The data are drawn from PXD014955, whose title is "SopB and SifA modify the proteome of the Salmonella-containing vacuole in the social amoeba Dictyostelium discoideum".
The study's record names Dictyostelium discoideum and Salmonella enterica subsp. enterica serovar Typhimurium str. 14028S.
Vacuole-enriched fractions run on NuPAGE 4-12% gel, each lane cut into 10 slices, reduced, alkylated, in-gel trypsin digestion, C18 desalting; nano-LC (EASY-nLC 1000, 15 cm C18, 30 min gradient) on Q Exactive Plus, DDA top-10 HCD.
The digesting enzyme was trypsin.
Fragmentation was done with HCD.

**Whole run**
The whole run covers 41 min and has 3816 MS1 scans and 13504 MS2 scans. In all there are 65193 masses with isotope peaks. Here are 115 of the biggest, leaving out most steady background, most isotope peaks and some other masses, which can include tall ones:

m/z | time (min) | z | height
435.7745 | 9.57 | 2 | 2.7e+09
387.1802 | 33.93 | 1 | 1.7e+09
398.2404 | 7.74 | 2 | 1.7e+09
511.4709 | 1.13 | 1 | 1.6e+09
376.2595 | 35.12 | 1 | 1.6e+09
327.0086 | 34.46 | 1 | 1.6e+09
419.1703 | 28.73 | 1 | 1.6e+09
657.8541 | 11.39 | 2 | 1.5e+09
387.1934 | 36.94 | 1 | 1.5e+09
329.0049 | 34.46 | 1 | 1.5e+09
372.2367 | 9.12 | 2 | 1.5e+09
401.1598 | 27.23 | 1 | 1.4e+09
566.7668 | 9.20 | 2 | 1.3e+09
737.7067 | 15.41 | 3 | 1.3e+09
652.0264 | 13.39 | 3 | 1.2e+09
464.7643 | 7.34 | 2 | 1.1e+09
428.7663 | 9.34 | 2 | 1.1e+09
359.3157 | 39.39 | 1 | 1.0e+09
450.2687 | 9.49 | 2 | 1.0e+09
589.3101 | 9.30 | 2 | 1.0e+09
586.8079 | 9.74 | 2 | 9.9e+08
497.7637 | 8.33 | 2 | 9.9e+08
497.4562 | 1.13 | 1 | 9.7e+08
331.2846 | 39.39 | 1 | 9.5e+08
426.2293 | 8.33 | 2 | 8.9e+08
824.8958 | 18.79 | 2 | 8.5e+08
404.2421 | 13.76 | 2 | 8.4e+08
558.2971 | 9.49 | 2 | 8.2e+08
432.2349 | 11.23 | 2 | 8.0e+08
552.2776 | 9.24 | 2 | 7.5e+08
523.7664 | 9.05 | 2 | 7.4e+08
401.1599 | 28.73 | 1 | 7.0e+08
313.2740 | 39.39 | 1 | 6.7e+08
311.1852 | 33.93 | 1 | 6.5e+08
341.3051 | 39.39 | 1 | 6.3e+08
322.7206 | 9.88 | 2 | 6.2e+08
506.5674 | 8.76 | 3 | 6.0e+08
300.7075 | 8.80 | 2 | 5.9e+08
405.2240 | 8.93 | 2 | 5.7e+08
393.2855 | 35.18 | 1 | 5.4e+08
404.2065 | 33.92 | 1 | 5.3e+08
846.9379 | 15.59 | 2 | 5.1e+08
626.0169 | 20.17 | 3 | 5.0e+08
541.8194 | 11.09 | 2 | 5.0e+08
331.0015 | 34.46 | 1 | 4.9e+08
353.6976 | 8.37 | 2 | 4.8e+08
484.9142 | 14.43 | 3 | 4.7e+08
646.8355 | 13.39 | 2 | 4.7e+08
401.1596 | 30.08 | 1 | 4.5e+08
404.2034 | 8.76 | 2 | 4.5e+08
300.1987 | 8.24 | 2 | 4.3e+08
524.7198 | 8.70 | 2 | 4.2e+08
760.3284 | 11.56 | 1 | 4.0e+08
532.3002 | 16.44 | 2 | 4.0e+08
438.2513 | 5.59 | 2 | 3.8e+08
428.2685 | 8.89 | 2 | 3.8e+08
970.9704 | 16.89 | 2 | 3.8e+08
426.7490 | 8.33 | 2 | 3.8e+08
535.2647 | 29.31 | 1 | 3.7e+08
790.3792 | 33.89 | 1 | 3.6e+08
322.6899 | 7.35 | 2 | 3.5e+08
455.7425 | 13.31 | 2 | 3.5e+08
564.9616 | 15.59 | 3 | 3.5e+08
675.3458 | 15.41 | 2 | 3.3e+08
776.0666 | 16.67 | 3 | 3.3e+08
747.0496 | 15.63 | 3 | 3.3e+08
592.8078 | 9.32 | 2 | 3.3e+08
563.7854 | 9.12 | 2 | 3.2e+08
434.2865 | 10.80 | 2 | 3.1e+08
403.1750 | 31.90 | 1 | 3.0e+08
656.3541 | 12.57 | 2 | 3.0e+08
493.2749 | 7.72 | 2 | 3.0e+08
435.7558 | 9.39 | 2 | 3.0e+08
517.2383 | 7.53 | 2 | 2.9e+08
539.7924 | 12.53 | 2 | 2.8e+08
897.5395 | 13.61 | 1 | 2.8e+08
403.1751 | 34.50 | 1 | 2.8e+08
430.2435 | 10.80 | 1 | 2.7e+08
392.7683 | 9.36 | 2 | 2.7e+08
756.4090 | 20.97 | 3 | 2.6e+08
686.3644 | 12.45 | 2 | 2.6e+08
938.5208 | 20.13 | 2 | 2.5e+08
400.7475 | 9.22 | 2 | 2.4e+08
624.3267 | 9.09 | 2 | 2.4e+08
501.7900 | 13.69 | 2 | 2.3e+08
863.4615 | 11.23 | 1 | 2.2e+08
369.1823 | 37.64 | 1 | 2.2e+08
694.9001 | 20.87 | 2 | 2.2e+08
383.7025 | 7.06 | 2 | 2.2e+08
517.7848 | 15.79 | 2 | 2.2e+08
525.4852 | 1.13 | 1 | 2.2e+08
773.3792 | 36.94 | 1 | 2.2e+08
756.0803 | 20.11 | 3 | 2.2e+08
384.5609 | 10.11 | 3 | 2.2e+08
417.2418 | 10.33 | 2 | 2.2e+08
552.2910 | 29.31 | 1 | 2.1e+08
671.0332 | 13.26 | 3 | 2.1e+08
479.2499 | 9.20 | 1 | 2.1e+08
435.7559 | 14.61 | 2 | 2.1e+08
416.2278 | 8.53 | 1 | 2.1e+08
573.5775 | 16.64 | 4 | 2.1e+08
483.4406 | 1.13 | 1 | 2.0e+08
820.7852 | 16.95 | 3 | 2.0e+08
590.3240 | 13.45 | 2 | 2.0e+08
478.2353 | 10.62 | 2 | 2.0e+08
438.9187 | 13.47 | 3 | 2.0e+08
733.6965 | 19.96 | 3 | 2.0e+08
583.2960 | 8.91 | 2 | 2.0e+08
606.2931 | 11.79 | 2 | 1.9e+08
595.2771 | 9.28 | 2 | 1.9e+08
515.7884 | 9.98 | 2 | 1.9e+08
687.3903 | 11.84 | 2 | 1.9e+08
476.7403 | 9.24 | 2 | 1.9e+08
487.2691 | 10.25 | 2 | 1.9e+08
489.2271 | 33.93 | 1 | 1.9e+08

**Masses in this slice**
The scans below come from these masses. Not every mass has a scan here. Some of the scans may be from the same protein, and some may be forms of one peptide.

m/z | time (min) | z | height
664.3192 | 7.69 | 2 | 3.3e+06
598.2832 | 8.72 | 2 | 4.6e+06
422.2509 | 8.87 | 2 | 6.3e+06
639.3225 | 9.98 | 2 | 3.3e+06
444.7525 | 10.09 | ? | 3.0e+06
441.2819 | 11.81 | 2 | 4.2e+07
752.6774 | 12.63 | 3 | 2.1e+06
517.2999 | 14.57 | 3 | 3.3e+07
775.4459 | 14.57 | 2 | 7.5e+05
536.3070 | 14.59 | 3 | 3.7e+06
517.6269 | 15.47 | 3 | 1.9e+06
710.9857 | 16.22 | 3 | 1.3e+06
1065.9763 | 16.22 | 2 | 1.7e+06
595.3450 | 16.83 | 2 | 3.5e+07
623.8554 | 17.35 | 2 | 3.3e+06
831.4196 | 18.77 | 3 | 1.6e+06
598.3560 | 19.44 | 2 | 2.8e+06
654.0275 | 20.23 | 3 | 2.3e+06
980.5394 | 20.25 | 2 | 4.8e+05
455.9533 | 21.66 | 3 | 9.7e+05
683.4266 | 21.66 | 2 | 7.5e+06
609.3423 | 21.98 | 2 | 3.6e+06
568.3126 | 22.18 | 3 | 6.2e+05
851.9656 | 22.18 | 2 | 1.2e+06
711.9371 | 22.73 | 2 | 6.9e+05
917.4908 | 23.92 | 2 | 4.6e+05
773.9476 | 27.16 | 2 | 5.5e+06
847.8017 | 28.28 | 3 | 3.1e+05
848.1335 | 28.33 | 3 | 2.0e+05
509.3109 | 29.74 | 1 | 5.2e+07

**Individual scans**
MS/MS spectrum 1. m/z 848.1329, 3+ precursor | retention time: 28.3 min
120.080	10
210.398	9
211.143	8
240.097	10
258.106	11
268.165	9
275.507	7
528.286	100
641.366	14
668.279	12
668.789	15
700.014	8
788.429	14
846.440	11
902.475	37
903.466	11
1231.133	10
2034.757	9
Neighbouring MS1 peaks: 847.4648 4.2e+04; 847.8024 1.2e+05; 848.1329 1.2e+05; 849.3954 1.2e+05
Peptide call: LLSQEFQPLVEQLINFLPQQR via the M+2 peak (80%) or LLSQEFQPLVEQ(deam)LINFLPQQR via the M+1 peak (5%) or something unlisted (15%)
Identified fragments under the best match:
* 528.29 = y4
* 641.37 = y5
* 788.43 = y6
* 902.48 = y7
* 846.44 = b7
* 211.14 = internal PL
* 240.10 = internal QE-H2O
* 258.11 = internal QE
* 120.08 = imm(F)

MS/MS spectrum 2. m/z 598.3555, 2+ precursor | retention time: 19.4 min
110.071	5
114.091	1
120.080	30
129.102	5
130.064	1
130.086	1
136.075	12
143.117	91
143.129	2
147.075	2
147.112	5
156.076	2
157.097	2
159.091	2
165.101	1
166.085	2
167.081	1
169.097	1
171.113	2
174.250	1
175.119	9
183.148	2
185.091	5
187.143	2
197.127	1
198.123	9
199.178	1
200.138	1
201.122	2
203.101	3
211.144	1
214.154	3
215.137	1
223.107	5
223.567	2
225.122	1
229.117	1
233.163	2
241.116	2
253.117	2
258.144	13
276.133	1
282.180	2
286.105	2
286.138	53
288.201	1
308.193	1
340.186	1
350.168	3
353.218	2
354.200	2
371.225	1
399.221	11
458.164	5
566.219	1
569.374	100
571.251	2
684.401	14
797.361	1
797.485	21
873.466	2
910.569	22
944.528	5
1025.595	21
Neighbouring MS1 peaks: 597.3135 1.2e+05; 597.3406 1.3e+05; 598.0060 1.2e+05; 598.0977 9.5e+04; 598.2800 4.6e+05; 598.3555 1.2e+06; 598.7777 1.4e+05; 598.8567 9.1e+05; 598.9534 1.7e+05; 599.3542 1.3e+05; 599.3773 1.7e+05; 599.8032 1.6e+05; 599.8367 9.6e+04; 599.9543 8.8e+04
Peptide call: (cam)-IDILDPALLR (85%) or something unlisted (15%)
Identified fragments:
* 175.12 = y1
* 288.20 = y2
* 569.37 = y5
* 684.40 = y6
* 797.49 = y7
* 910.57 = y8
* 1025.60 = y9
* 171.11 = b1
* 286.14 = b2
* 399.22 = b3
* 143.12 = a1
* 258.14 = a2
* 371.23 = a3
* 169.10 = internal PA
* 201.12 = internal DI-CO
* 229.12 = internal DI
* 282.18 = internal PAL

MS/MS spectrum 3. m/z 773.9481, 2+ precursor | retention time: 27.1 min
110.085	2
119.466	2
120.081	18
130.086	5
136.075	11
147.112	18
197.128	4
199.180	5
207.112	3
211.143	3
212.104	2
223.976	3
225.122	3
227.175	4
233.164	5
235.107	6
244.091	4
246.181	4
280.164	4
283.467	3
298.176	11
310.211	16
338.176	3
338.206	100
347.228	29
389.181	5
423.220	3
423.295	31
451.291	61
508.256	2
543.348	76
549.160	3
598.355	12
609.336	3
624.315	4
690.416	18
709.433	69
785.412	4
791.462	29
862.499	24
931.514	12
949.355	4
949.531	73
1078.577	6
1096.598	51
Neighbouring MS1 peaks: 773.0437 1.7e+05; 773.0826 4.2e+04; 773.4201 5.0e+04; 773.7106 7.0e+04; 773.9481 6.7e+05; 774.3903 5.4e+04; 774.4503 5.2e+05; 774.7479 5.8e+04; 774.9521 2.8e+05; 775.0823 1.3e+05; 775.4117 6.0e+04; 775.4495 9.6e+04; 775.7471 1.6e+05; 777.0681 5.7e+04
Peptide call: (pyro)-QILLFSATFPVTVK (99%)
Identified fragments:
* 147.11 = y1
* 246.18 = y2
* 347.23 = y3
* 543.35 = y5
* 690.42 = y6
* 791.46 = y7
* 862.50 = y8
* 949.53 = y9
* 1096.60 = y10
* 225.12 = b2
* 338.21 = b3
* 451.29 = b4
* 598.36 = b5
* 130.09 = y1-NH3
* 931.51 = y9-H2O
* 207.11 = b2-H2O
* 197.13 = a2
* 310.21 = a3
* 423.30 = a4
* 199.18 = internal IL-CO
* 227.18 = internal IL
* 235.11 = internal FS
* 280.16 = internal PVT-H2O
* 298.18 = internal PVT
* 120.08 = imm(F)

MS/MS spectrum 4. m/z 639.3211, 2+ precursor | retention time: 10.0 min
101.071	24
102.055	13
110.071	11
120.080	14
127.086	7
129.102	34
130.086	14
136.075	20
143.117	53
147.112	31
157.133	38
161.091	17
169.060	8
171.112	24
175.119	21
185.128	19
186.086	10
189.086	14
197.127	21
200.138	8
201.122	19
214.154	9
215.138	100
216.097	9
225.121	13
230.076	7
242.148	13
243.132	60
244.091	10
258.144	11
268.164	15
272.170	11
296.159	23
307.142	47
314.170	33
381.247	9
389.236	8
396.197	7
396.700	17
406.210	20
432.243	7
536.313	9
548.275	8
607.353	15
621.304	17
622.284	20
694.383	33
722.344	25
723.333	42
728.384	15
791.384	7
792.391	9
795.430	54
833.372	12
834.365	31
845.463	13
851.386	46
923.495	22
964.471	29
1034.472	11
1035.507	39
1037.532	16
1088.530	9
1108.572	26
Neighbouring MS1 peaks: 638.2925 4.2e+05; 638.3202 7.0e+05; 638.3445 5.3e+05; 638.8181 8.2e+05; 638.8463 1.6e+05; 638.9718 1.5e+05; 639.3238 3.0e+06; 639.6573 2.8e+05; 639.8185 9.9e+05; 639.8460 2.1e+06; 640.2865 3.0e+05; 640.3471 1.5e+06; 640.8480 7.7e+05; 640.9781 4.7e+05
Peptide call: ELALQTSQ(deam)VC(cam)K (90%)
Identified fragments:
* 147.11 = y1
* 307.14 = y2
* 406.21 = y3
* 622.28 = y5
* 723.33 = y6
* 851.39 = y7
* 964.47 = y8
* 1035.51 = y9
* 243.13 = b2
* 314.17 = b3
* 129.10 = y1-H2O
* 130.09 = y1-NH3
* 833.37 = y7-H2O
* 834.37 = y7-NH3
* 225.12 = b2-H2O
* 296.16 = b3-H2O
* 102.06 = a1
* 215.14 = a2
* 157.13 = internal LA-CO
* 161.09 = internal TS-CO
* 185.13 = internal LA
* 189.09 = internal TS
* 214.15 = internal LQ-CO
* 242.15 = internal LQ
* 101.07 = imm(Q)

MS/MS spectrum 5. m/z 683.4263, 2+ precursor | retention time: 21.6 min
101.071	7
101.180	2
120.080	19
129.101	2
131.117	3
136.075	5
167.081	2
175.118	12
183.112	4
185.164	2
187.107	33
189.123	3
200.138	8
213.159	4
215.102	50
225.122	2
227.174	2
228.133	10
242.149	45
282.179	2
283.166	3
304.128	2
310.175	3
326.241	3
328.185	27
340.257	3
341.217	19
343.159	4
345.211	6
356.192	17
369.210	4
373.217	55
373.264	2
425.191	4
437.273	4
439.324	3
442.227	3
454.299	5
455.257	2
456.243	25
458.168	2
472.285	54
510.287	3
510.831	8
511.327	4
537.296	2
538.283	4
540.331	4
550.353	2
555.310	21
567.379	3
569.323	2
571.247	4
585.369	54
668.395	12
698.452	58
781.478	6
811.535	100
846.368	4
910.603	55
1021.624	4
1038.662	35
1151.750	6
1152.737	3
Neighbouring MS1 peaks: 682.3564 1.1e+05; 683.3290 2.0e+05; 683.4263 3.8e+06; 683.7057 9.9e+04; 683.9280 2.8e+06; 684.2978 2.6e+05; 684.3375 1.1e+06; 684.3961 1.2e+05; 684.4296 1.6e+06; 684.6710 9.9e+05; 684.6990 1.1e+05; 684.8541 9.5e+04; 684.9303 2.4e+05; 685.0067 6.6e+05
Peptide call: DVIQVLILVPTR (99%)
Identified fragments:
* 175.12 = y1
* 373.22 = y3
* 472.29 = y4
* 585.37 = y5
* 698.45 = y6
* 811.54 = y7
* 910.60 = y8
* 1038.66 = y9
* 1151.75 = y10
* 215.10 = b2
* 328.19 = b3
* 456.24 = b4
* 555.31 = b5
* 668.40 = b6
* 781.48 = b7
* 356.19 = y3-NH3
* 455.26 = y4-NH3
* 341.22 = y6-NH3²⁺
* 510.83 = y9-H2O²⁺
* 511.33 = y9-NH3²⁺
* 310.18 = b3-H2O
* 537.30 = b5-H2O
* 538.28 = b5-NH3
* 187.11 = a2
* 185.16 = internal VI-CO
* 200.14 = internal QV-CO
* 213.16 = internal VI
* 227.17 = internal LI
* 228.13 = internal QV
* 242.15 = internal IQ
* 326.24 = internal VLI
* 340.26 = internal LIL
* 439.32 = internal VLIL
* 454.30 = internal IQVL
* 101.07 = imm(Q)

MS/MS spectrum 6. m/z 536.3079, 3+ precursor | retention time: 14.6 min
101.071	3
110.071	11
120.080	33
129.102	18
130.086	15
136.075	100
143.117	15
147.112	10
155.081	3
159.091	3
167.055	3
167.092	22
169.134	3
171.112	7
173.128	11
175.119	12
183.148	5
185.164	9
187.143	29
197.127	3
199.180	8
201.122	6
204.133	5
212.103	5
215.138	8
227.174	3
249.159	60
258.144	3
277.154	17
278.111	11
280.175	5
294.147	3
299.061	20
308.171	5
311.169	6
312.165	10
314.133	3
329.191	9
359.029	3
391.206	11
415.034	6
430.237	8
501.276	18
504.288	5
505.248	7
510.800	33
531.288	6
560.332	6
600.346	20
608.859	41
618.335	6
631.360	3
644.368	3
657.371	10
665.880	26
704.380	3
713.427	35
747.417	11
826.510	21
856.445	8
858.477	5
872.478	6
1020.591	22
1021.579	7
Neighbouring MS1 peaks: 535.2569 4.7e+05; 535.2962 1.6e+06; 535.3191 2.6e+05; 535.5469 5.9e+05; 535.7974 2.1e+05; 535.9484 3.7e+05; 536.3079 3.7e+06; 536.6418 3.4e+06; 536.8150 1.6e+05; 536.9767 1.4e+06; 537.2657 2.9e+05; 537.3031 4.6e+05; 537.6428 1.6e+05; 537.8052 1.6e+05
Peptide call: LYNPVH(cam)ILVATPGR (90%)
Identified fragments:
* 175.12 = y1
* 329.19 = y3
* 430.24 = y4
* 501.28 = y5
* 600.35 = y6
* 713.43 = y7
* 826.51 = y8
* 1020.59 = y9
* 510.80 = y9²⁺
* 560.33 = y10²⁺
* 608.86 = y11²⁺
* 665.88 = y12²⁺
* 747.42 = y13²⁺
* 277.15 = b2
* 391.21 = b6²⁺
* 504.29 = b8²⁺
* 312.17 = y3-NH3
* 657.37 = y12-NH3²⁺
* 249.16 = a2
* 143.12 = internal VA-CO
* 155.08 = internal PG
* 169.13 = internal PV-CO
* 171.11 = internal VA
* 197.13 = internal PV
* 199.18 = internal IL-CO
* 212.10 = internal NP
* 227.17 = internal IL
* 278.11 = internal YN
* 280.18 = internal H(cam)I-CO
* 308.17 = internal H(cam)I
* 311.17 = internal NPV
* 505.25 = internal NPVH(cam)
* 110.07 = imm(H)
* 136.08 = imm(Y)

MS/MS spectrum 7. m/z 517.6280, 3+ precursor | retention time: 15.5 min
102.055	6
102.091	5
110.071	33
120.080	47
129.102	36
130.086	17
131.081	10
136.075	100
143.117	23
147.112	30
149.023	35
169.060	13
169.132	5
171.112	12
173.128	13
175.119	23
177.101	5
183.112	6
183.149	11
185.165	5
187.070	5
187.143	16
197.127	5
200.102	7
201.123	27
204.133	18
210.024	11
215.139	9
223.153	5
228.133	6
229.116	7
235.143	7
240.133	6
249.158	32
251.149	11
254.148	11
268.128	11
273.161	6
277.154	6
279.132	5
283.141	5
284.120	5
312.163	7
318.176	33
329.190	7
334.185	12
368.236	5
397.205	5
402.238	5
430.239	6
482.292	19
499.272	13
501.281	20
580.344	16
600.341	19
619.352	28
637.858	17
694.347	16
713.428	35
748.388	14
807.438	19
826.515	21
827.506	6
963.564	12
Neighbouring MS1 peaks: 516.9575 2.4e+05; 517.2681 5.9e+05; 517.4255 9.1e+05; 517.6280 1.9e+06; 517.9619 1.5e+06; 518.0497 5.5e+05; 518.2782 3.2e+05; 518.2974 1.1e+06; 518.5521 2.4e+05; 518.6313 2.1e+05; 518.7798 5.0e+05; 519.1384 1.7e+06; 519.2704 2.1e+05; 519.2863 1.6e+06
Relative to scan 6, the neutral mass is about 56.04 Da lighter. Recurring here: that scan's b2, y1, y3, y4, y5, y6, y7 and y8. Shifted by that mass, divided by the ion's charge: that scan's y12²⁺ to 637.86.
Peptide call: LYN(deam)PVHILVATPGR (90%)
Identified fragments:
* 175.12 = y1
* 329.19 = y3
* 430.24 = y4
* 501.28 = y5
* 600.34 = y6
* 713.43 = y7
* 826.52 = y8
* 963.56 = y9
* 482.29 = y9²⁺
* 580.34 = y11²⁺
* 637.86 = y12²⁺
* 277.15 = b2
* 312.16 = y3-NH3
* 249.16 = a2
* 334.19 = internal PVH
* 110.07 = imm(H)
* 136.08 = imm(Y)

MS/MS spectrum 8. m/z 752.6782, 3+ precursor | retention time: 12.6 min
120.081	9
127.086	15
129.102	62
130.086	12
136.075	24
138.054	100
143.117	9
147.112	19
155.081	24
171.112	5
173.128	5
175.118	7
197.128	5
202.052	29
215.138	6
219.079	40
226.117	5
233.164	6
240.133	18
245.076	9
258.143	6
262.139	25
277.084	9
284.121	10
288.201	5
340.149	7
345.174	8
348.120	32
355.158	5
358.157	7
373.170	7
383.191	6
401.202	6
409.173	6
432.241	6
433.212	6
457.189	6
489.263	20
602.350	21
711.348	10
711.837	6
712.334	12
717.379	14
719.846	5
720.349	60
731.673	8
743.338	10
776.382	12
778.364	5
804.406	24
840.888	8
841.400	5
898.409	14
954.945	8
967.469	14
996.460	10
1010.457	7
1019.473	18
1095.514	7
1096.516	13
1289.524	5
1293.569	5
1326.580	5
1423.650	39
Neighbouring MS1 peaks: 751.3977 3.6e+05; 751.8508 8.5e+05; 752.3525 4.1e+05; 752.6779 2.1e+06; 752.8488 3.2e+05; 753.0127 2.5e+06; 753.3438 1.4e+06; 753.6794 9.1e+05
Peptide call: AM(ox)EIDEKPTEEYSDIGGLDK (99%)
Identified fragments:
* 147.11 = y1
* 262.14 = y2
* 432.24 = y4
* 489.26 = y5
* 602.35 = y6
* 717.38 = y7
* 804.41 = y8
* 967.47 = y9
* 1096.52 = y10
* 1423.65 = y13
* 712.33 = y13²⁺
* 776.38 = y14²⁺
* 840.89 = y15²⁺
* 898.41 = y16²⁺
* 954.95 = y17²⁺
* 1019.47 = y18²⁺
* 219.08 = b2
* 348.12 = b3
* 129.10 = y1-H2O
* 130.09 = y1-NH3
* 1010.46 = y18-H2O²⁺
* 155.08 = b2-CH4SO
* 284.12 = b3-CH4SO
* 143.12 = internal IG-CO
* 171.11 = internal IG
* 240.13 = internal EK-H2O
* 245.08 = internal DE
* 258.14 = internal EK
* 277.08 = internal M(ox)E
* 340.15 = internal EID-H2O
* 355.16 = internal DEK-H2O
* 358.16 = internal EID
* 373.17 = internal DEK
* 457.19 = internal PTEE
* 136.08 = imm(Y)

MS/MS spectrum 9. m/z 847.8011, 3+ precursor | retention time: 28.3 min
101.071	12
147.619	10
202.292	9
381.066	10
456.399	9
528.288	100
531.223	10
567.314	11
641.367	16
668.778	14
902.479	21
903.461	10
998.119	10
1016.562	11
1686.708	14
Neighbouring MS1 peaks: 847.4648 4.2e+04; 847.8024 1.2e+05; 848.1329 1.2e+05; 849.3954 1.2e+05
Peptide call: LLSQEFQPLVEQLINFLPQQR via the M+1 peak (60%) or something unlisted (40%)
Identified fragments:
* 528.29 = y4
* 641.37 = y5
* 902.48 = y7
* 567.31 = internal PLVEQ
* 101.07 = imm(Q)

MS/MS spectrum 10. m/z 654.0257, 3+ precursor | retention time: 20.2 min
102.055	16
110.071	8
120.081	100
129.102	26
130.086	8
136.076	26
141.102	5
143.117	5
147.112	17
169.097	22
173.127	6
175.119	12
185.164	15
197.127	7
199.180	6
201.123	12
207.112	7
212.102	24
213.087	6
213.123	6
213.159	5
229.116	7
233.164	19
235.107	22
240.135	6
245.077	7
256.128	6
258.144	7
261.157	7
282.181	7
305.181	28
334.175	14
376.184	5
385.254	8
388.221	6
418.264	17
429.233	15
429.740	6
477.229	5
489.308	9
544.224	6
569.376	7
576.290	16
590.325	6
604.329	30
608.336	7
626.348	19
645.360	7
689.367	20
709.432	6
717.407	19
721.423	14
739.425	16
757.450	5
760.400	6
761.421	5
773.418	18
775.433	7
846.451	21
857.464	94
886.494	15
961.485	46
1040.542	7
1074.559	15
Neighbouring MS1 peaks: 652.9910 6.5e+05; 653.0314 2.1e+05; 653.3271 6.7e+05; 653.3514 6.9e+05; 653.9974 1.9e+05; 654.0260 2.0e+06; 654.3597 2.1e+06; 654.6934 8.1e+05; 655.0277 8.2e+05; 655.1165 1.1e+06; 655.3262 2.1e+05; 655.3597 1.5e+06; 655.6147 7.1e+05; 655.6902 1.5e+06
Peptide call: EKGPTIIFIDELDAIGTK (99%)
Identified fragments:
* 147.11 = y1
* 305.18 = y3
* 418.26 = y4
* 489.31 = y5
* 604.33 = y6
* 717.41 = y7
* 846.45 = y8
* 961.49 = y9
* 1074.56 = y10
* 258.14 = b2
* 626.35 = b6
* 739.43 = b7
* 886.49 = b8
* 129.10 = y1-H2O
* 130.09 = y1-NH3
* 201.12 = y4-NH3²⁺
* 240.14 = b2-H2O
* 608.34 = b6-H2O
* 721.42 = b7-H2O
* 102.06 = a1
* 229.12 = internal ID
* 233.16 = internal IF-CO
* 245.08 = internal DE
* 256.13 = internal GPT
* 261.16 = internal IF
* 376.18 = internal FID
* 120.08 = imm(F)

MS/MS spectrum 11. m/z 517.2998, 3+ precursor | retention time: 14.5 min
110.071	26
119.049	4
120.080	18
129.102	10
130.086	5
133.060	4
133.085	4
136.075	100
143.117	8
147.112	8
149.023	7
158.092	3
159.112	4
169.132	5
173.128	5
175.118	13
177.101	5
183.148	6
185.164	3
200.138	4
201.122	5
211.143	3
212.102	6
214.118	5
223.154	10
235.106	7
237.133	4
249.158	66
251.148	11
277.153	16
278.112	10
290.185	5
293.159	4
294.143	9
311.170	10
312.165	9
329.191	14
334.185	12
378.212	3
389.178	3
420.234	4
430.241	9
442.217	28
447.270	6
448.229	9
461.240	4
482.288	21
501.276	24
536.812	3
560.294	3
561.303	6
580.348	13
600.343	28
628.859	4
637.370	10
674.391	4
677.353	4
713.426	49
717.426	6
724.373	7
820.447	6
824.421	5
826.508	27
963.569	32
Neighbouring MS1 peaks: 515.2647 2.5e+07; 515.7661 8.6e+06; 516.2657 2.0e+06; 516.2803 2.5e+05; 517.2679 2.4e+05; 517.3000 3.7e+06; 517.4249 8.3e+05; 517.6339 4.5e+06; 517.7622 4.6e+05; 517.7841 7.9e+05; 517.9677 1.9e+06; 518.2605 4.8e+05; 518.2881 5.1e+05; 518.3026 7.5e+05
Against scan 6, the neutral mass is about 57.02 Da lighter. Recurring here: scan 6's b2, y1, y3, y4, y5, y6, y7 and y8. Moved by the same mass, divided by the ion's charge: scan 6's y9 to 963.57, y9²⁺ to 482.29, y11²⁺ to 580.35, y12²⁺ to 637.37.
Peptide call: LYNPVHILVATPGR (99%)
Identified fragments:
* 175.12 = y1
* 329.19 = y3
* 430.24 = y4
* 501.28 = y5
* 600.34 = y6
* 713.43 = y7
* 826.51 = y8
* 963.57 = y9
* 482.29 = y9²⁺
* 580.35 = y11²⁺
* 637.37 = y12²⁺
* 277.15 = b2
* 724.37 = b6
* 158.09 = y1-NH3
* 312.17 = y3-NH3
* 628.86 = y12-NH3²⁺
* 249.16 = a2
* 212.10 = internal NP
* 223.15 = internal HI-CO
* 237.13 = internal VH
* 251.15 = internal HI
* 278.11 = internal YN
* 311.17 = internal NPV
* 334.19 = internal PVH
* 447.27 = internal PVHI
* 448.23 = internal NPVH
* 110.07 = imm(H)
* 136.08 = imm(Y)

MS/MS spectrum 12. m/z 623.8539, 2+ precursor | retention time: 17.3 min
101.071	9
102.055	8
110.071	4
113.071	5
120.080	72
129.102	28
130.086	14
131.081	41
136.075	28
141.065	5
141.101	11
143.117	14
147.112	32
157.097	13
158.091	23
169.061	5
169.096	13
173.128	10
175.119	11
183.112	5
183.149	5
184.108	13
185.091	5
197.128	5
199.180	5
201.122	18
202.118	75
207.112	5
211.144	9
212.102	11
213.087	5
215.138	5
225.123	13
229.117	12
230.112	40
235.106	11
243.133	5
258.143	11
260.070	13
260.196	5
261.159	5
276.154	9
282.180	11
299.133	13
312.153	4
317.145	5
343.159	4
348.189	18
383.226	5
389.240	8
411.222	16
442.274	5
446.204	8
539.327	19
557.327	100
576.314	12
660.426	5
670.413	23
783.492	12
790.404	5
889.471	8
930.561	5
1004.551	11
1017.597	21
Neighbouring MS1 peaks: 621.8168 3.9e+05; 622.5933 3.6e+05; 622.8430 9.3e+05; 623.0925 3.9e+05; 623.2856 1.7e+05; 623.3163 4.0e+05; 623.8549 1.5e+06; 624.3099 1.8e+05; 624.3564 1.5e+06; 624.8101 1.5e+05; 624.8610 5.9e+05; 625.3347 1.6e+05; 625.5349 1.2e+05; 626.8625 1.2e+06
Peptide call: (cam)-TASFLIPALEK (65%) or something unlisted (35%)
Identified fragments:
* 147.11 = y1
* 276.15 = y2
* 389.24 = y3
* 557.33 = y5
* 670.41 = y6
* 783.49 = y7
* 930.56 = y8
* 1017.60 = y9
* 230.11 = b2
* 317.15 = b3
* 129.10 = y1-H2O
* 130.09 = y1-NH3
* 258.14 = y2-H2O
* 212.10 = b2-H2O
* 299.13 = b3-H2O
* 446.20 = b4-H2O
* 131.08 = a1
* 202.12 = a2
* 141.10 = internal PA-CO
* 169.10 = internal PA
* 183.15 = internal IP-CO
* 207.11 = internal SF-CO
* 211.14 = internal IP
* 215.14 = internal LE-CO
* 225.12 = internal LE-H2O
* 235.11 = internal SF
* 243.13 = internal LE
* 261.16 = internal FL
* 282.18 = internal IPA
* 348.19 = internal SFL
* 411.22 = internal PALE
* 102.06 = imm(E)
* 120.08 = imm(F)

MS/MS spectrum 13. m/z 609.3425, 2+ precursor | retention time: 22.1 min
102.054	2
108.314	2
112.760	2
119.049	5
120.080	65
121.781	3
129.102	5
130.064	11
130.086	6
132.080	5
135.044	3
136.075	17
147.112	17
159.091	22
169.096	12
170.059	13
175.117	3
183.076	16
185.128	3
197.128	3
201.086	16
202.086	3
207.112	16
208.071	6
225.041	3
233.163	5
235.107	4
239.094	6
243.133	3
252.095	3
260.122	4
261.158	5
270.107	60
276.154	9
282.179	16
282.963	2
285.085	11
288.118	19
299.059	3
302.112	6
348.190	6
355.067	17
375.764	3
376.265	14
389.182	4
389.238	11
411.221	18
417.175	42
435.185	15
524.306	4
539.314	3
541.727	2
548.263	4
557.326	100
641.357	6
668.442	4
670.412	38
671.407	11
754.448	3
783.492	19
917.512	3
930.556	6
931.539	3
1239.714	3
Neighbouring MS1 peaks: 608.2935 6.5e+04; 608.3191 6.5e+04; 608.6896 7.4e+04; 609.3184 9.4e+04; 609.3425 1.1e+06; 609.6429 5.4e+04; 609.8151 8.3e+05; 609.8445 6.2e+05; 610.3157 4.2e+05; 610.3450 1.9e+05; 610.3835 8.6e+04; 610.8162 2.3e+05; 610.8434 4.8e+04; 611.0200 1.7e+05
Peptide call: (fo)-TASFLIPALEK (90%)
Identified fragments:
* 147.11 = y1
* 276.15 = y2
* 389.24 = y3
* 557.33 = y5
* 670.41 = y6
* 783.49 = y7
* 930.56 = y8
* 201.09 = b2
* 288.12 = b3
* 435.19 = b4
* 548.26 = b5
* 129.10 = y1-H2O
* 130.09 = y1-NH3
* 539.31 = y5-H2O
* 183.08 = b2-H2O
* 270.11 = b3-H2O
* 417.18 = b4-H2O
* 102.05 = a1
* 260.12 = a3
* 169.10 = internal PA
* 185.13 = internal AL
* 207.11 = internal SF-CO
* 233.16 = internal FL-CO
* 235.11 = internal SF
* 243.13 = internal LE
* 261.16 = internal FL
* 282.18 = internal IPA
* 348.19 = internal SFL
* 411.22 = internal PALE
* 120.08 = imm(F)

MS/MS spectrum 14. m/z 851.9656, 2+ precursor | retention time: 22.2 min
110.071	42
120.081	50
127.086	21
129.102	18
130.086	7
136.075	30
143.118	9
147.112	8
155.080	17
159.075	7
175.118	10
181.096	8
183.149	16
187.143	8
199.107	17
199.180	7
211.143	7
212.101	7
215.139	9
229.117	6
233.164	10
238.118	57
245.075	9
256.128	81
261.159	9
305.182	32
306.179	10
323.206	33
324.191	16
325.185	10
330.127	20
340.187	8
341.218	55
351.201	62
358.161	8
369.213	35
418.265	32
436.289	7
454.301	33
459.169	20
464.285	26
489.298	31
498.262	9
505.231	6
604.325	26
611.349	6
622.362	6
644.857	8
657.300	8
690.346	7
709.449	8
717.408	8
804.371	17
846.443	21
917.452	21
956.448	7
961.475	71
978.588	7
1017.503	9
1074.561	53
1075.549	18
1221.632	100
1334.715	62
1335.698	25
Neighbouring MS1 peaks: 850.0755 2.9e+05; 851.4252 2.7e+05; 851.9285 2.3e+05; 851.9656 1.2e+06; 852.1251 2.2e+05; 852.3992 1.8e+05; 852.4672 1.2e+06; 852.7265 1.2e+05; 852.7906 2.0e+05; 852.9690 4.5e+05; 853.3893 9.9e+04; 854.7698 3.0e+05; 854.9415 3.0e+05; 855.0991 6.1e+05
Compared with scan 10, the neutral mass is about 257.14 Da lighter. Recurring here: that scan's y3, y4, y5, y6, y7, y8, y9 and y10. Moved by the same mass: that scan's b6 to 369.21 (b4 here).
Peptide call: GPTIIFIDELDAIGTK (99%)
Identified fragments:
* 147.11 = y1
* 305.18 = y3
* 418.27 = y4
* 489.30 = y5
* 604.33 = y6
* 717.41 = y7
* 846.44 = y8
* 961.48 = y9
* 1074.56 = y10
* 1221.63 = y11
* 1334.72 = y12
* 155.08 = b2
* 256.13 = b3
* 369.21 = b4
* 129.10 = y1-H2O
* 130.09 = y1-NH3
* 238.12 = b3-H2O
* 351.20 = b4-H2O
* 464.29 = b5-H2O
* 611.35 = b6-H2O
* 127.09 = a2
* 341.22 = a4
* 159.08 = internal GT
* 181.10 = internal PT-H2O
* 187.14 = internal TI-CO
* 199.11 = internal PT
* 215.14 = internal TI
* 229.12 = internal ID
* 233.16 = internal IF-CO
* 245.08 = internal DE
* 261.16 = internal IF
* 358.16 = internal IDE
* 120.08 = imm(F)

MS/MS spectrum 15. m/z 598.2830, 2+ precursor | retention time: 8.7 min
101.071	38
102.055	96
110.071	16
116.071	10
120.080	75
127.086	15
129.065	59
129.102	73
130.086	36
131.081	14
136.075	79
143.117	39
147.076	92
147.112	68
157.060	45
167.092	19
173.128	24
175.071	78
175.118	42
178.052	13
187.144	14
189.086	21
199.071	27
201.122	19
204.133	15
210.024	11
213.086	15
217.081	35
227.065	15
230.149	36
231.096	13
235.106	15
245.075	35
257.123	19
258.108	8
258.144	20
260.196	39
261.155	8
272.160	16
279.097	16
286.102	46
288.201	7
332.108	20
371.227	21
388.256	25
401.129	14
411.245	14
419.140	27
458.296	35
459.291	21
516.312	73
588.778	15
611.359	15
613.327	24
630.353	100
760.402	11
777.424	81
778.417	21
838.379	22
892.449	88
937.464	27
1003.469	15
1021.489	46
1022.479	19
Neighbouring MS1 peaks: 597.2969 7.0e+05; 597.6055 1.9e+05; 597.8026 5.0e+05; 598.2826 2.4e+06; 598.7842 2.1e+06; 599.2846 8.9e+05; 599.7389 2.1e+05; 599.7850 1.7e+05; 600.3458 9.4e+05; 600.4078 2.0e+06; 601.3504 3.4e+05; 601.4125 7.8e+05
Peptide call: SSEDFNGAQLK (99%)
Identified fragments:
* 147.11 = y1
* 260.20 = y2
* 388.26 = y3
* 459.29 = y4
* 516.31 = y5
* 630.35 = y6
* 777.42 = y7
* 892.45 = y8
* 1021.49 = y9
* 175.07 = b2
* 419.14 = b4
* 129.10 = y1-H2O
* 130.09 = y1-NH3
* 371.23 = y3-NH3
* 613.33 = y6-NH3
* 760.40 = y7-NH3
* 157.06 = b2-H2O
* 286.10 = b3-H2O
* 401.13 = b4-H2O
* 147.08 = a2
* 129.07 = internal GA
* 189.09 = internal SE-CO
* 199.07 = internal SE-H2O
* 217.08 = internal SE
* 227.07 = internal ED-H2O
* 245.08 = internal ED
* 257.12 = internal GAQ
* 332.11 = internal SED
* 101.07 = imm(Q)
* 102.06 = imm(E)
* 120.08 = imm(F)

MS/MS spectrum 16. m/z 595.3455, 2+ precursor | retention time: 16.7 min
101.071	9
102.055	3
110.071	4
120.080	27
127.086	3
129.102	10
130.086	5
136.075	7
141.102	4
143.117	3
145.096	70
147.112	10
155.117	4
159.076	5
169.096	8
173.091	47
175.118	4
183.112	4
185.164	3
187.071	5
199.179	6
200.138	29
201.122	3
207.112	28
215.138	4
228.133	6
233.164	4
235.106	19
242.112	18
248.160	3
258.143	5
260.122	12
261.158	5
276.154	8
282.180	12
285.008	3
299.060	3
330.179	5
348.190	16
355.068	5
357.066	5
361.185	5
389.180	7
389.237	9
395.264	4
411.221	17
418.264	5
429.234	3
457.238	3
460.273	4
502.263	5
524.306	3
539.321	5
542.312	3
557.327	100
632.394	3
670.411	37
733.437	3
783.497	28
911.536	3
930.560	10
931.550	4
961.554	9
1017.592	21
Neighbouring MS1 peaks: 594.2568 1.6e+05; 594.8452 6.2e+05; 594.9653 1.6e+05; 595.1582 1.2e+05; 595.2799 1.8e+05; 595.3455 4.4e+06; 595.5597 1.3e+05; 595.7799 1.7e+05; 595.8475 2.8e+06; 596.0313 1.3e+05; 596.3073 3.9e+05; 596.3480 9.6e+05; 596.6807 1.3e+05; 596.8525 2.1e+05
Compared with scan 13, the neutral mass is about 27.99 Da lighter. Shared peaks include that scan's y1, y2, y3, y5, y6, y7 and y8. Moved by the same mass: that scan's b2 to 173.09, b3 to 260.12.
Peptide call: TASFLIPALEK (99%)
Identified fragments:
* 147.11 = y1
* 276.15 = y2
* 389.24 = y3
* 460.27 = y4
* 557.33 = y5
* 670.41 = y6
* 783.50 = y7
* 930.56 = y8
* 1017.59 = y9
* 173.09 = b2
* 260.12 = b3
* 129.10 = y1-H2O
* 130.09 = y1-NH3
* 258.14 = y2-H2O
* 539.32 = y5-H2O
* 242.11 = b3-H2O
* 389.18 = b4-H2O
* 502.26 = b5-H2O
* 145.10 = a2
* 141.10 = internal PA-CO
* 159.08 = internal AS
* 169.10 = internal PA
* 207.11 = internal SF-CO
* 233.16 = internal FL-CO
* 235.11 = internal SF
* 261.16 = internal FL
* 282.18 = internal IPA
* 330.18 = internal SFL-H2O
* 348.19 = internal SFL
* 395.26 = internal LIPA
* 411.22 = internal PALE
* 102.06 = imm(E)
* 120.08 = imm(F)

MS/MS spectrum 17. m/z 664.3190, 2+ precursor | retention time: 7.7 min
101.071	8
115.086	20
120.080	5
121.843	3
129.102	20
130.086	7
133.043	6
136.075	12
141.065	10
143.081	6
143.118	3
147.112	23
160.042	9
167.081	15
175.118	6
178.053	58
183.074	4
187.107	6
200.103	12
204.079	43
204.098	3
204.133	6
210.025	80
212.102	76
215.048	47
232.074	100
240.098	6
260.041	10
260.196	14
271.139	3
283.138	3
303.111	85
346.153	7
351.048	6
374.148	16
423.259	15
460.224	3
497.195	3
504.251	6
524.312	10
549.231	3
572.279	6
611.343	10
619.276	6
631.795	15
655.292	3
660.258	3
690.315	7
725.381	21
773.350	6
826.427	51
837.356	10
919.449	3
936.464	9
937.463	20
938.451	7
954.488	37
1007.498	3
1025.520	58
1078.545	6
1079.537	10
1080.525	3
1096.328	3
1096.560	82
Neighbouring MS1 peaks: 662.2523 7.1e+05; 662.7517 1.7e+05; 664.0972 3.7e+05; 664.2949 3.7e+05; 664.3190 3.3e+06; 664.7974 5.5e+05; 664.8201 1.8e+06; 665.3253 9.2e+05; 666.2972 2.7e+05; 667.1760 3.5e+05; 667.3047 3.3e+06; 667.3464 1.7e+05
Peptide call: AC(cam)AAQTNSTYLK (99%)
Identified fragments:
* 147.11 = y1
* 260.20 = y2
* 423.26 = y3
* 611.34 = y5
* 725.38 = y6
* 826.43 = y7
* 954.49 = y8
* 1025.52 = y9
* 1096.56 = y10
* 232.07 = b2
* 303.11 = b3
* 374.15 = b4
* 129.10 = y1-H2O
* 130.09 = y1-NH3
* 937.46 = y8-NH3
* 1078.55 = y10-H2O
* 1079.54 = y10-NH3
* 204.08 = a2
* 346.15 = a4
* 115.09 = internal AA-CO
* 143.08 = internal AA
* 200.10 = internal AQ
* 271.14 = internal AAQ
* 101.07 = imm(Q)
* 133.04 = imm(C(cam))
* 136.08 = imm(Y)

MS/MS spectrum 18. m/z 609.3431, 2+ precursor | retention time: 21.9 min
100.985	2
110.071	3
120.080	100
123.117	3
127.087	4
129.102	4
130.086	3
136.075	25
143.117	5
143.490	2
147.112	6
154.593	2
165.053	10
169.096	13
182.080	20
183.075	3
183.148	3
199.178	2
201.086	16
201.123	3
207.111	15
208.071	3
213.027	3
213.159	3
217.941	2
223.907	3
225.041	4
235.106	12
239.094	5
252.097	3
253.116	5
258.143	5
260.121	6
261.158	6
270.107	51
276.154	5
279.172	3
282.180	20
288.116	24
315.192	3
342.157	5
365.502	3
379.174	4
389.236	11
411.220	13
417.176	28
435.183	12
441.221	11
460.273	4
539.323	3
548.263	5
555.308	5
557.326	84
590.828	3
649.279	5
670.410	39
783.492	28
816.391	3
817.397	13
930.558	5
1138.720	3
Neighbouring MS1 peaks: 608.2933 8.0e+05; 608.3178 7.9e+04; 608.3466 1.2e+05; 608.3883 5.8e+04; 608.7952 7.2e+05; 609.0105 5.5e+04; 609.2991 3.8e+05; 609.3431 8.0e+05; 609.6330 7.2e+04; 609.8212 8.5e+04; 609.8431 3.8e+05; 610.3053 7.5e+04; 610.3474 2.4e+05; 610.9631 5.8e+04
The same precursor as scan 13 and at about the same time. Recurring here: scan 13's b5, y1, y2, y3, y5, y6, y7 and y8.
Peptide call: (fo)-TASFLIPALEK (90%)
Identified fragments:
* 147.11 = y1
* 276.15 = y2
* 389.24 = y3
* 460.27 = y4
* 557.33 = y5
* 670.41 = y6
* 783.49 = y7
* 930.56 = y8
* 201.09 = b2
* 288.12 = b3
* 435.18 = b4
* 548.26 = b5
* 129.10 = y1-H2O
* 130.09 = y1-NH3
* 258.14 = y2-H2O
* 539.32 = y5-H2O
* 183.08 = b2-H2O
* 270.11 = b3-H2O
* 417.18 = b4-H2O
* 260.12 = a3
* 169.10 = internal PA
* 207.11 = internal SF-CO
* 235.11 = internal SF
* 261.16 = internal FL
* 282.18 = internal IPA
* 411.22 = internal PALE
* 120.08 = imm(F)

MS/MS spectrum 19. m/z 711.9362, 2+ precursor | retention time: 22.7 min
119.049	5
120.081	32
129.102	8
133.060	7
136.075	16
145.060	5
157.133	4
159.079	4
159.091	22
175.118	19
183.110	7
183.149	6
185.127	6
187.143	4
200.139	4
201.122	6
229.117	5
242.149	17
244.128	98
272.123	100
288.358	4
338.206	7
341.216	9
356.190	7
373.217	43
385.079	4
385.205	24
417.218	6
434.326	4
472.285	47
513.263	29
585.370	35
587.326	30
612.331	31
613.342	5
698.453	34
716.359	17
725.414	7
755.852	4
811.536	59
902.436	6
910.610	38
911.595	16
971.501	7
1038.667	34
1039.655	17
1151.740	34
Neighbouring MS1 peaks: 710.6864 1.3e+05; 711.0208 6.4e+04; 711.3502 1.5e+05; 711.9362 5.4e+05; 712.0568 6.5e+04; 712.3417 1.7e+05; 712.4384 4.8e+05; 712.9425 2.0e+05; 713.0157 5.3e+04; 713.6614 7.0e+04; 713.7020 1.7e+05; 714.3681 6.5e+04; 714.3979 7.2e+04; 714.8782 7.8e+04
Against scan 5, the neutral mass is about 57.02 Da heavier. Recurring here: that scan's y3, y4, y5, y6, y7, y8, y9 and y10. Moved by the same mass: scan 5's b2 to 272.12, b3 to 385.21, b4 to 513.26, b5 to 612.33, b6 to 725.41.
Peptide call: (cam)-DVIQVLILVPTR (50%) or D(cam)VIQVLILVPTR (25%) or something unlisted (25%)
Identified fragments under the best match:
* 175.12 = y1
* 373.22 = y3
* 472.29 = y4
* 585.37 = y5
* 698.45 = y6
* 811.54 = y7
* 910.61 = y8
* 1038.67 = y9
* 1151.74 = y10
* 272.12 = b2
* 385.21 = b3
* 513.26 = b4
* 612.33 = b5
* 725.41 = b6
* 356.19 = y3-NH3
* 341.22 = y6-NH3²⁺
* 145.06 = a1
* 244.13 = a2
* 242.15 = internal IQ

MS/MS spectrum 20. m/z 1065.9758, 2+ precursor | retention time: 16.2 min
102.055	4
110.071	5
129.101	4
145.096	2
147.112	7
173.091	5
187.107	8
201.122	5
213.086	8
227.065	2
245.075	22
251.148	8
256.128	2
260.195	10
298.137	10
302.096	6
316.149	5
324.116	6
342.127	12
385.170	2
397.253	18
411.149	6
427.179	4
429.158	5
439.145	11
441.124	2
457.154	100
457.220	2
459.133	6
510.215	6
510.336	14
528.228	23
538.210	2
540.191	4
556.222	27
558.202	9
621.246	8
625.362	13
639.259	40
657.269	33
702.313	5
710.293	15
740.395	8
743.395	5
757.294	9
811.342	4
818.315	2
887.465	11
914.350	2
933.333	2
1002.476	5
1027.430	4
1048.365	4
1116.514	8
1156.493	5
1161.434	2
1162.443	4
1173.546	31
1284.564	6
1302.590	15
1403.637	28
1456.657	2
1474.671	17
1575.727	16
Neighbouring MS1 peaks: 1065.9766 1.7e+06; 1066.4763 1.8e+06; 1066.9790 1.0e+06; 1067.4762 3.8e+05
Peptide call: (pyro)-QTEDVTATEGNDFDDLHLK (99%)
Identified fragments:
* 147.11 = y1
* 260.20 = y2
* 397.25 = y3
* 510.34 = y4
* 625.36 = y5
* 740.40 = y6
* 887.47 = y7
* 1002.48 = y8
* 1173.55 = y10
* 1302.59 = y11
* 1403.64 = y12
* 1474.67 = y13
* 1575.73 = y14
* 213.09 = b2
* 342.13 = b3
* 457.15 = b4
* 556.22 = b5
* 657.27 = b6
* 129.10 = y1-H2O
* 1456.66 = y13-H2O
* 324.12 = b3-H2O
* 439.15 = b4-H2O
* 538.21 = b5-H2O
* 639.26 = b6-H2O
* 710.29 = b7-H2O
* 811.34 = b8-H2O
* 429.16 = a4
* 528.23 = a5
* 145.10 = internal TA-CO
* 173.09 = internal TA
* 201.12 = internal VT
* 227.07 = internal ED-H2O
* 245.08 = internal ED
* 251.15 = internal LH
* 298.14 = internal DVT-H2O
* 316.15 = internal DVT
* 102.06 = imm(E)
* 110.07 = imm(H)

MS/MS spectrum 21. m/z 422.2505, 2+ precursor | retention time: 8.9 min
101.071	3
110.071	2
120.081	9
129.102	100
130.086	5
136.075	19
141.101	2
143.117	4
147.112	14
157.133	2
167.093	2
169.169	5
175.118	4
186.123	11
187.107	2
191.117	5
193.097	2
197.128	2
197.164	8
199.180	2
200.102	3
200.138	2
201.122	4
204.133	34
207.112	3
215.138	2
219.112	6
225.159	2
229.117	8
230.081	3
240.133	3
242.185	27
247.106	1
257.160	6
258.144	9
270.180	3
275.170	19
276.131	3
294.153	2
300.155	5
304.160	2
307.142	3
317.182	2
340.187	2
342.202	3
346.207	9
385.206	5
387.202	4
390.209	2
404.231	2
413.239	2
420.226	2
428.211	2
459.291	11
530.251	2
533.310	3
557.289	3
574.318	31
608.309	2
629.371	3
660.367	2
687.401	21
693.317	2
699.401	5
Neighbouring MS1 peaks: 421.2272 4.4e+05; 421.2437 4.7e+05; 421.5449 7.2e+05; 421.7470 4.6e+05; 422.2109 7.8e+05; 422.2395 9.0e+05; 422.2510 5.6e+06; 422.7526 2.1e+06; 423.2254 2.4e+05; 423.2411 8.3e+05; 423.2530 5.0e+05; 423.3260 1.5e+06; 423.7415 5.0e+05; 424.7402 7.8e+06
Peptide call: (cam)-VLDLAQK (90%)
Identified fragments:
* 147.11 = y1
* 275.17 = y2
* 346.21 = y3
* 459.29 = y4
* 574.32 = y5
* 687.40 = y6
* 270.18 = b2
* 385.21 = b3
* 130.09 = y1-NH3
* 257.16 = y2-H2O
* 258.14 = y2-NH3
* 557.29 = y5-NH3
* 129.10 = a1
* 242.19 = a2
* 413.24 = precursor-H2O²⁺
* 200.10 = internal AQ
* 201.12 = internal LD-CO
* 229.12 = internal LD
* 300.16 = internal DLA
* 342.20 = internal LDL
* 428.21 = internal DLAQ
* 101.07 = imm(Q)

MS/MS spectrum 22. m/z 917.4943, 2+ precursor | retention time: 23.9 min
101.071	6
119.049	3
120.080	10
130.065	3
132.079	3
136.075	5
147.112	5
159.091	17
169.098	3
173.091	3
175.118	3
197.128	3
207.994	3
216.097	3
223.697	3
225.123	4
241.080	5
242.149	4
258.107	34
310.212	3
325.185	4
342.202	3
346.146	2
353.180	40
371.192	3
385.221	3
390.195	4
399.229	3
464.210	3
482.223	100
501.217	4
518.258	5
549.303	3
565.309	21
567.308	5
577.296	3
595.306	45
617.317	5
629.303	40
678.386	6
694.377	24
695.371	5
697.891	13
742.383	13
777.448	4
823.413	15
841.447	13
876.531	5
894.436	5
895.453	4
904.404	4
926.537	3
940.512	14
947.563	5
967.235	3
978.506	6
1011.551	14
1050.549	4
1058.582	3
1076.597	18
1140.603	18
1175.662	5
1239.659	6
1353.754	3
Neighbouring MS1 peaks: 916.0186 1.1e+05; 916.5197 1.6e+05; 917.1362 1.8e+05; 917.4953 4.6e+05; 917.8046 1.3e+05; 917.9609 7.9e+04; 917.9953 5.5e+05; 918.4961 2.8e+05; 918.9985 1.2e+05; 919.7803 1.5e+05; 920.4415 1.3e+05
Peptide call: (pyro)-QIQELVEAVVLPM(ox)THK (99%)
Identified fragments:
* 147.11 = y1
* 385.22 = y3
* 629.30 = y5
* 742.38 = y6
* 841.45 = y7
* 940.51 = y8
* 1011.55 = y9
* 1140.60 = y10
* 1239.66 = y11
* 225.12 = b2
* 353.18 = b3
* 482.22 = b4
* 595.31 = b5
* 694.38 = b6
* 823.41 = b7
* 894.44 = b8
* 565.31 = y5-CH4SO
* 678.39 = y6-CH4SO
* 876.53 = y8-CH4SO
* 947.56 = y9-CH4SO
* 1076.60 = y10-CH4SO
* 464.21 = b4-H2O
* 577.30 = b5-H2O
* 197.13 = a2
* 325.19 = a3
* 567.31 = a5
* 242.15 = internal IQ
* 258.11 = internal QE
* 310.21 = internal VLP
* 342.20 = internal ELV
* 371.19 = internal IQE
* 101.07 = imm(Q)

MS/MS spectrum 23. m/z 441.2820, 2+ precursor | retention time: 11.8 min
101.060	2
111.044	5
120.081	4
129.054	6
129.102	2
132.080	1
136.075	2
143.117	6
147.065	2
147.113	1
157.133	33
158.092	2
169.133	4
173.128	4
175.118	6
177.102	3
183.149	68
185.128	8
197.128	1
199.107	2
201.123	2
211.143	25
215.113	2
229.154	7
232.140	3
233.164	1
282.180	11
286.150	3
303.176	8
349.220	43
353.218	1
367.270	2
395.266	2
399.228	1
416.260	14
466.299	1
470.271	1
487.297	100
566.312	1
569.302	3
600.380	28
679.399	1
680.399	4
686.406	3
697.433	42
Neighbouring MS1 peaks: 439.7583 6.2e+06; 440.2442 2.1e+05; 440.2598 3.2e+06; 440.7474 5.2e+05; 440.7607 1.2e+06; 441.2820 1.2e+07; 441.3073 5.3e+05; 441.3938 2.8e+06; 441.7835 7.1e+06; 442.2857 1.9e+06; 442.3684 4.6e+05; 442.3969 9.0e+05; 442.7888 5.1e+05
Peptide call: AIPIALAGR (98%)
Identified fragments:
* 175.12 = y1
* 232.14 = y2
* 303.18 = y3
* 416.26 = y4
* 487.30 = y5
* 600.38 = y6
* 697.43 = y7
* 349.22 = y7²⁺
* 185.13 = b2
* 282.18 = b3
* 395.27 = b4
* 466.30 = b5
* 158.09 = y1-NH3
* 215.11 = y2-NH3
* 286.15 = y3-NH3
* 470.27 = y5-NH3
* 157.13 = a2
* 367.27 = a4
* 183.15 = internal IP-CO
* 211.14 = internal IP

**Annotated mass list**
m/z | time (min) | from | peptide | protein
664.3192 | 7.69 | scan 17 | AC(cam)AAQTNSTYLK | psmC3
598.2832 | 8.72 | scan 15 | SSEDFNGAQLK | psmC3
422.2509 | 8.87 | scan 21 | (cam)-VLDLAQK | ddx6
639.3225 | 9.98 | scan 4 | ELALQTSQ(deam)VC(cam)K | ddx6
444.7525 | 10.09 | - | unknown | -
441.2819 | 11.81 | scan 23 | AIPIALAGR | ddx6
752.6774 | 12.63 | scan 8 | AM(ox)EIDEKPTEEYSDIGGLDK | psmC3
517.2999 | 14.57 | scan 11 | LYNPVHILVATPGR | ddx6
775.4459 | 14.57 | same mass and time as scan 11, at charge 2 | LYNPVHILVATPGR | ddx6
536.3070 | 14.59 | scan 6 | LYNPVH(cam)ILVATPGR | ddx6
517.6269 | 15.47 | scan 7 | LYN(deam)PVHILVATPGR | ddx6
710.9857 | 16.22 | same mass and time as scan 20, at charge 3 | (pyro)-QTEDVTATEGNDFDDLHLK | ddx6
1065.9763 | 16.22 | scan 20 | (pyro)-QTEDVTATEGNDFDDLHLK | ddx6
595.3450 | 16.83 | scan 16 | TASFLIPALEK | ddx6
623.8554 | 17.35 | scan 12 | (cam)-TASFLIPALEK (uncertain) | ddx6, if the peptide is right
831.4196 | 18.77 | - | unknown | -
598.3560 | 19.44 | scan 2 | (cam)-IDILDPALLR | psmC3 (or a close relative)
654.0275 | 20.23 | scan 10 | EKGPTIIFIDELDAIGTK | psmC3
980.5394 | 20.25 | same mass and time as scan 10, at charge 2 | EKGPTIIFIDELDAIGTK | psmC3
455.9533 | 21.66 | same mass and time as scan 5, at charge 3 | DVIQVLILVPTR | ddx6
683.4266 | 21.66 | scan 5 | DVIQVLILVPTR | ddx6
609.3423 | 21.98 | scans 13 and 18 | (fo)-TASFLIPALEK | ddx6
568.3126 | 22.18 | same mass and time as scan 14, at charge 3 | GPTIIFIDELDAIGTK | psmC3
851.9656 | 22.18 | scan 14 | GPTIIFIDELDAIGTK | psmC3
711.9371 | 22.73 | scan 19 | (cam)-DVIQVLILVPTR (uncertain) | ddx6, if the peptide is right
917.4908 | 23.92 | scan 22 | (pyro)-QIQELVEAVVLPM(ox)THK | psmC3
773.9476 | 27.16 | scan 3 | (pyro)-QILLFSATFPVTVK | ddx6
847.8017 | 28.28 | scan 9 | LLSQEFQPLVEQLINFLPQQR via the M+1 peak (uncertain) | ddx6, if the peptide is right
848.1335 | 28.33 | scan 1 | LLSQEFQPLVEQLINFLPQQR via the M+2 peak (uncertain) | ddx6
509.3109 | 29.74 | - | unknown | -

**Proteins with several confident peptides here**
- Scans 1, 3, 4, 5, 6, 7, 11, 13, 16, 18, 20, 21 and 23: 9 peptides of Probable ATP-dependent RNA helicase ddx6 (ddx6, Q54E49). These scans cover residues 39-57, 79-87, 100-110, 116-138, 164-184 and 203-237 of its 423 residues. Scans 9, 12 and 19 may belong here too.
- Scans 2, 8, 10, 14, 15, 17 and 22: 7 peptides of 26S proteasome regulatory subunit 6A homolog (psmC3, Q54PN7). These scans cover residues 156-191, 221-232, 259-276, 317-326 and 369-379 of its 421 residues. 1 of the peptides could also come from a close relative.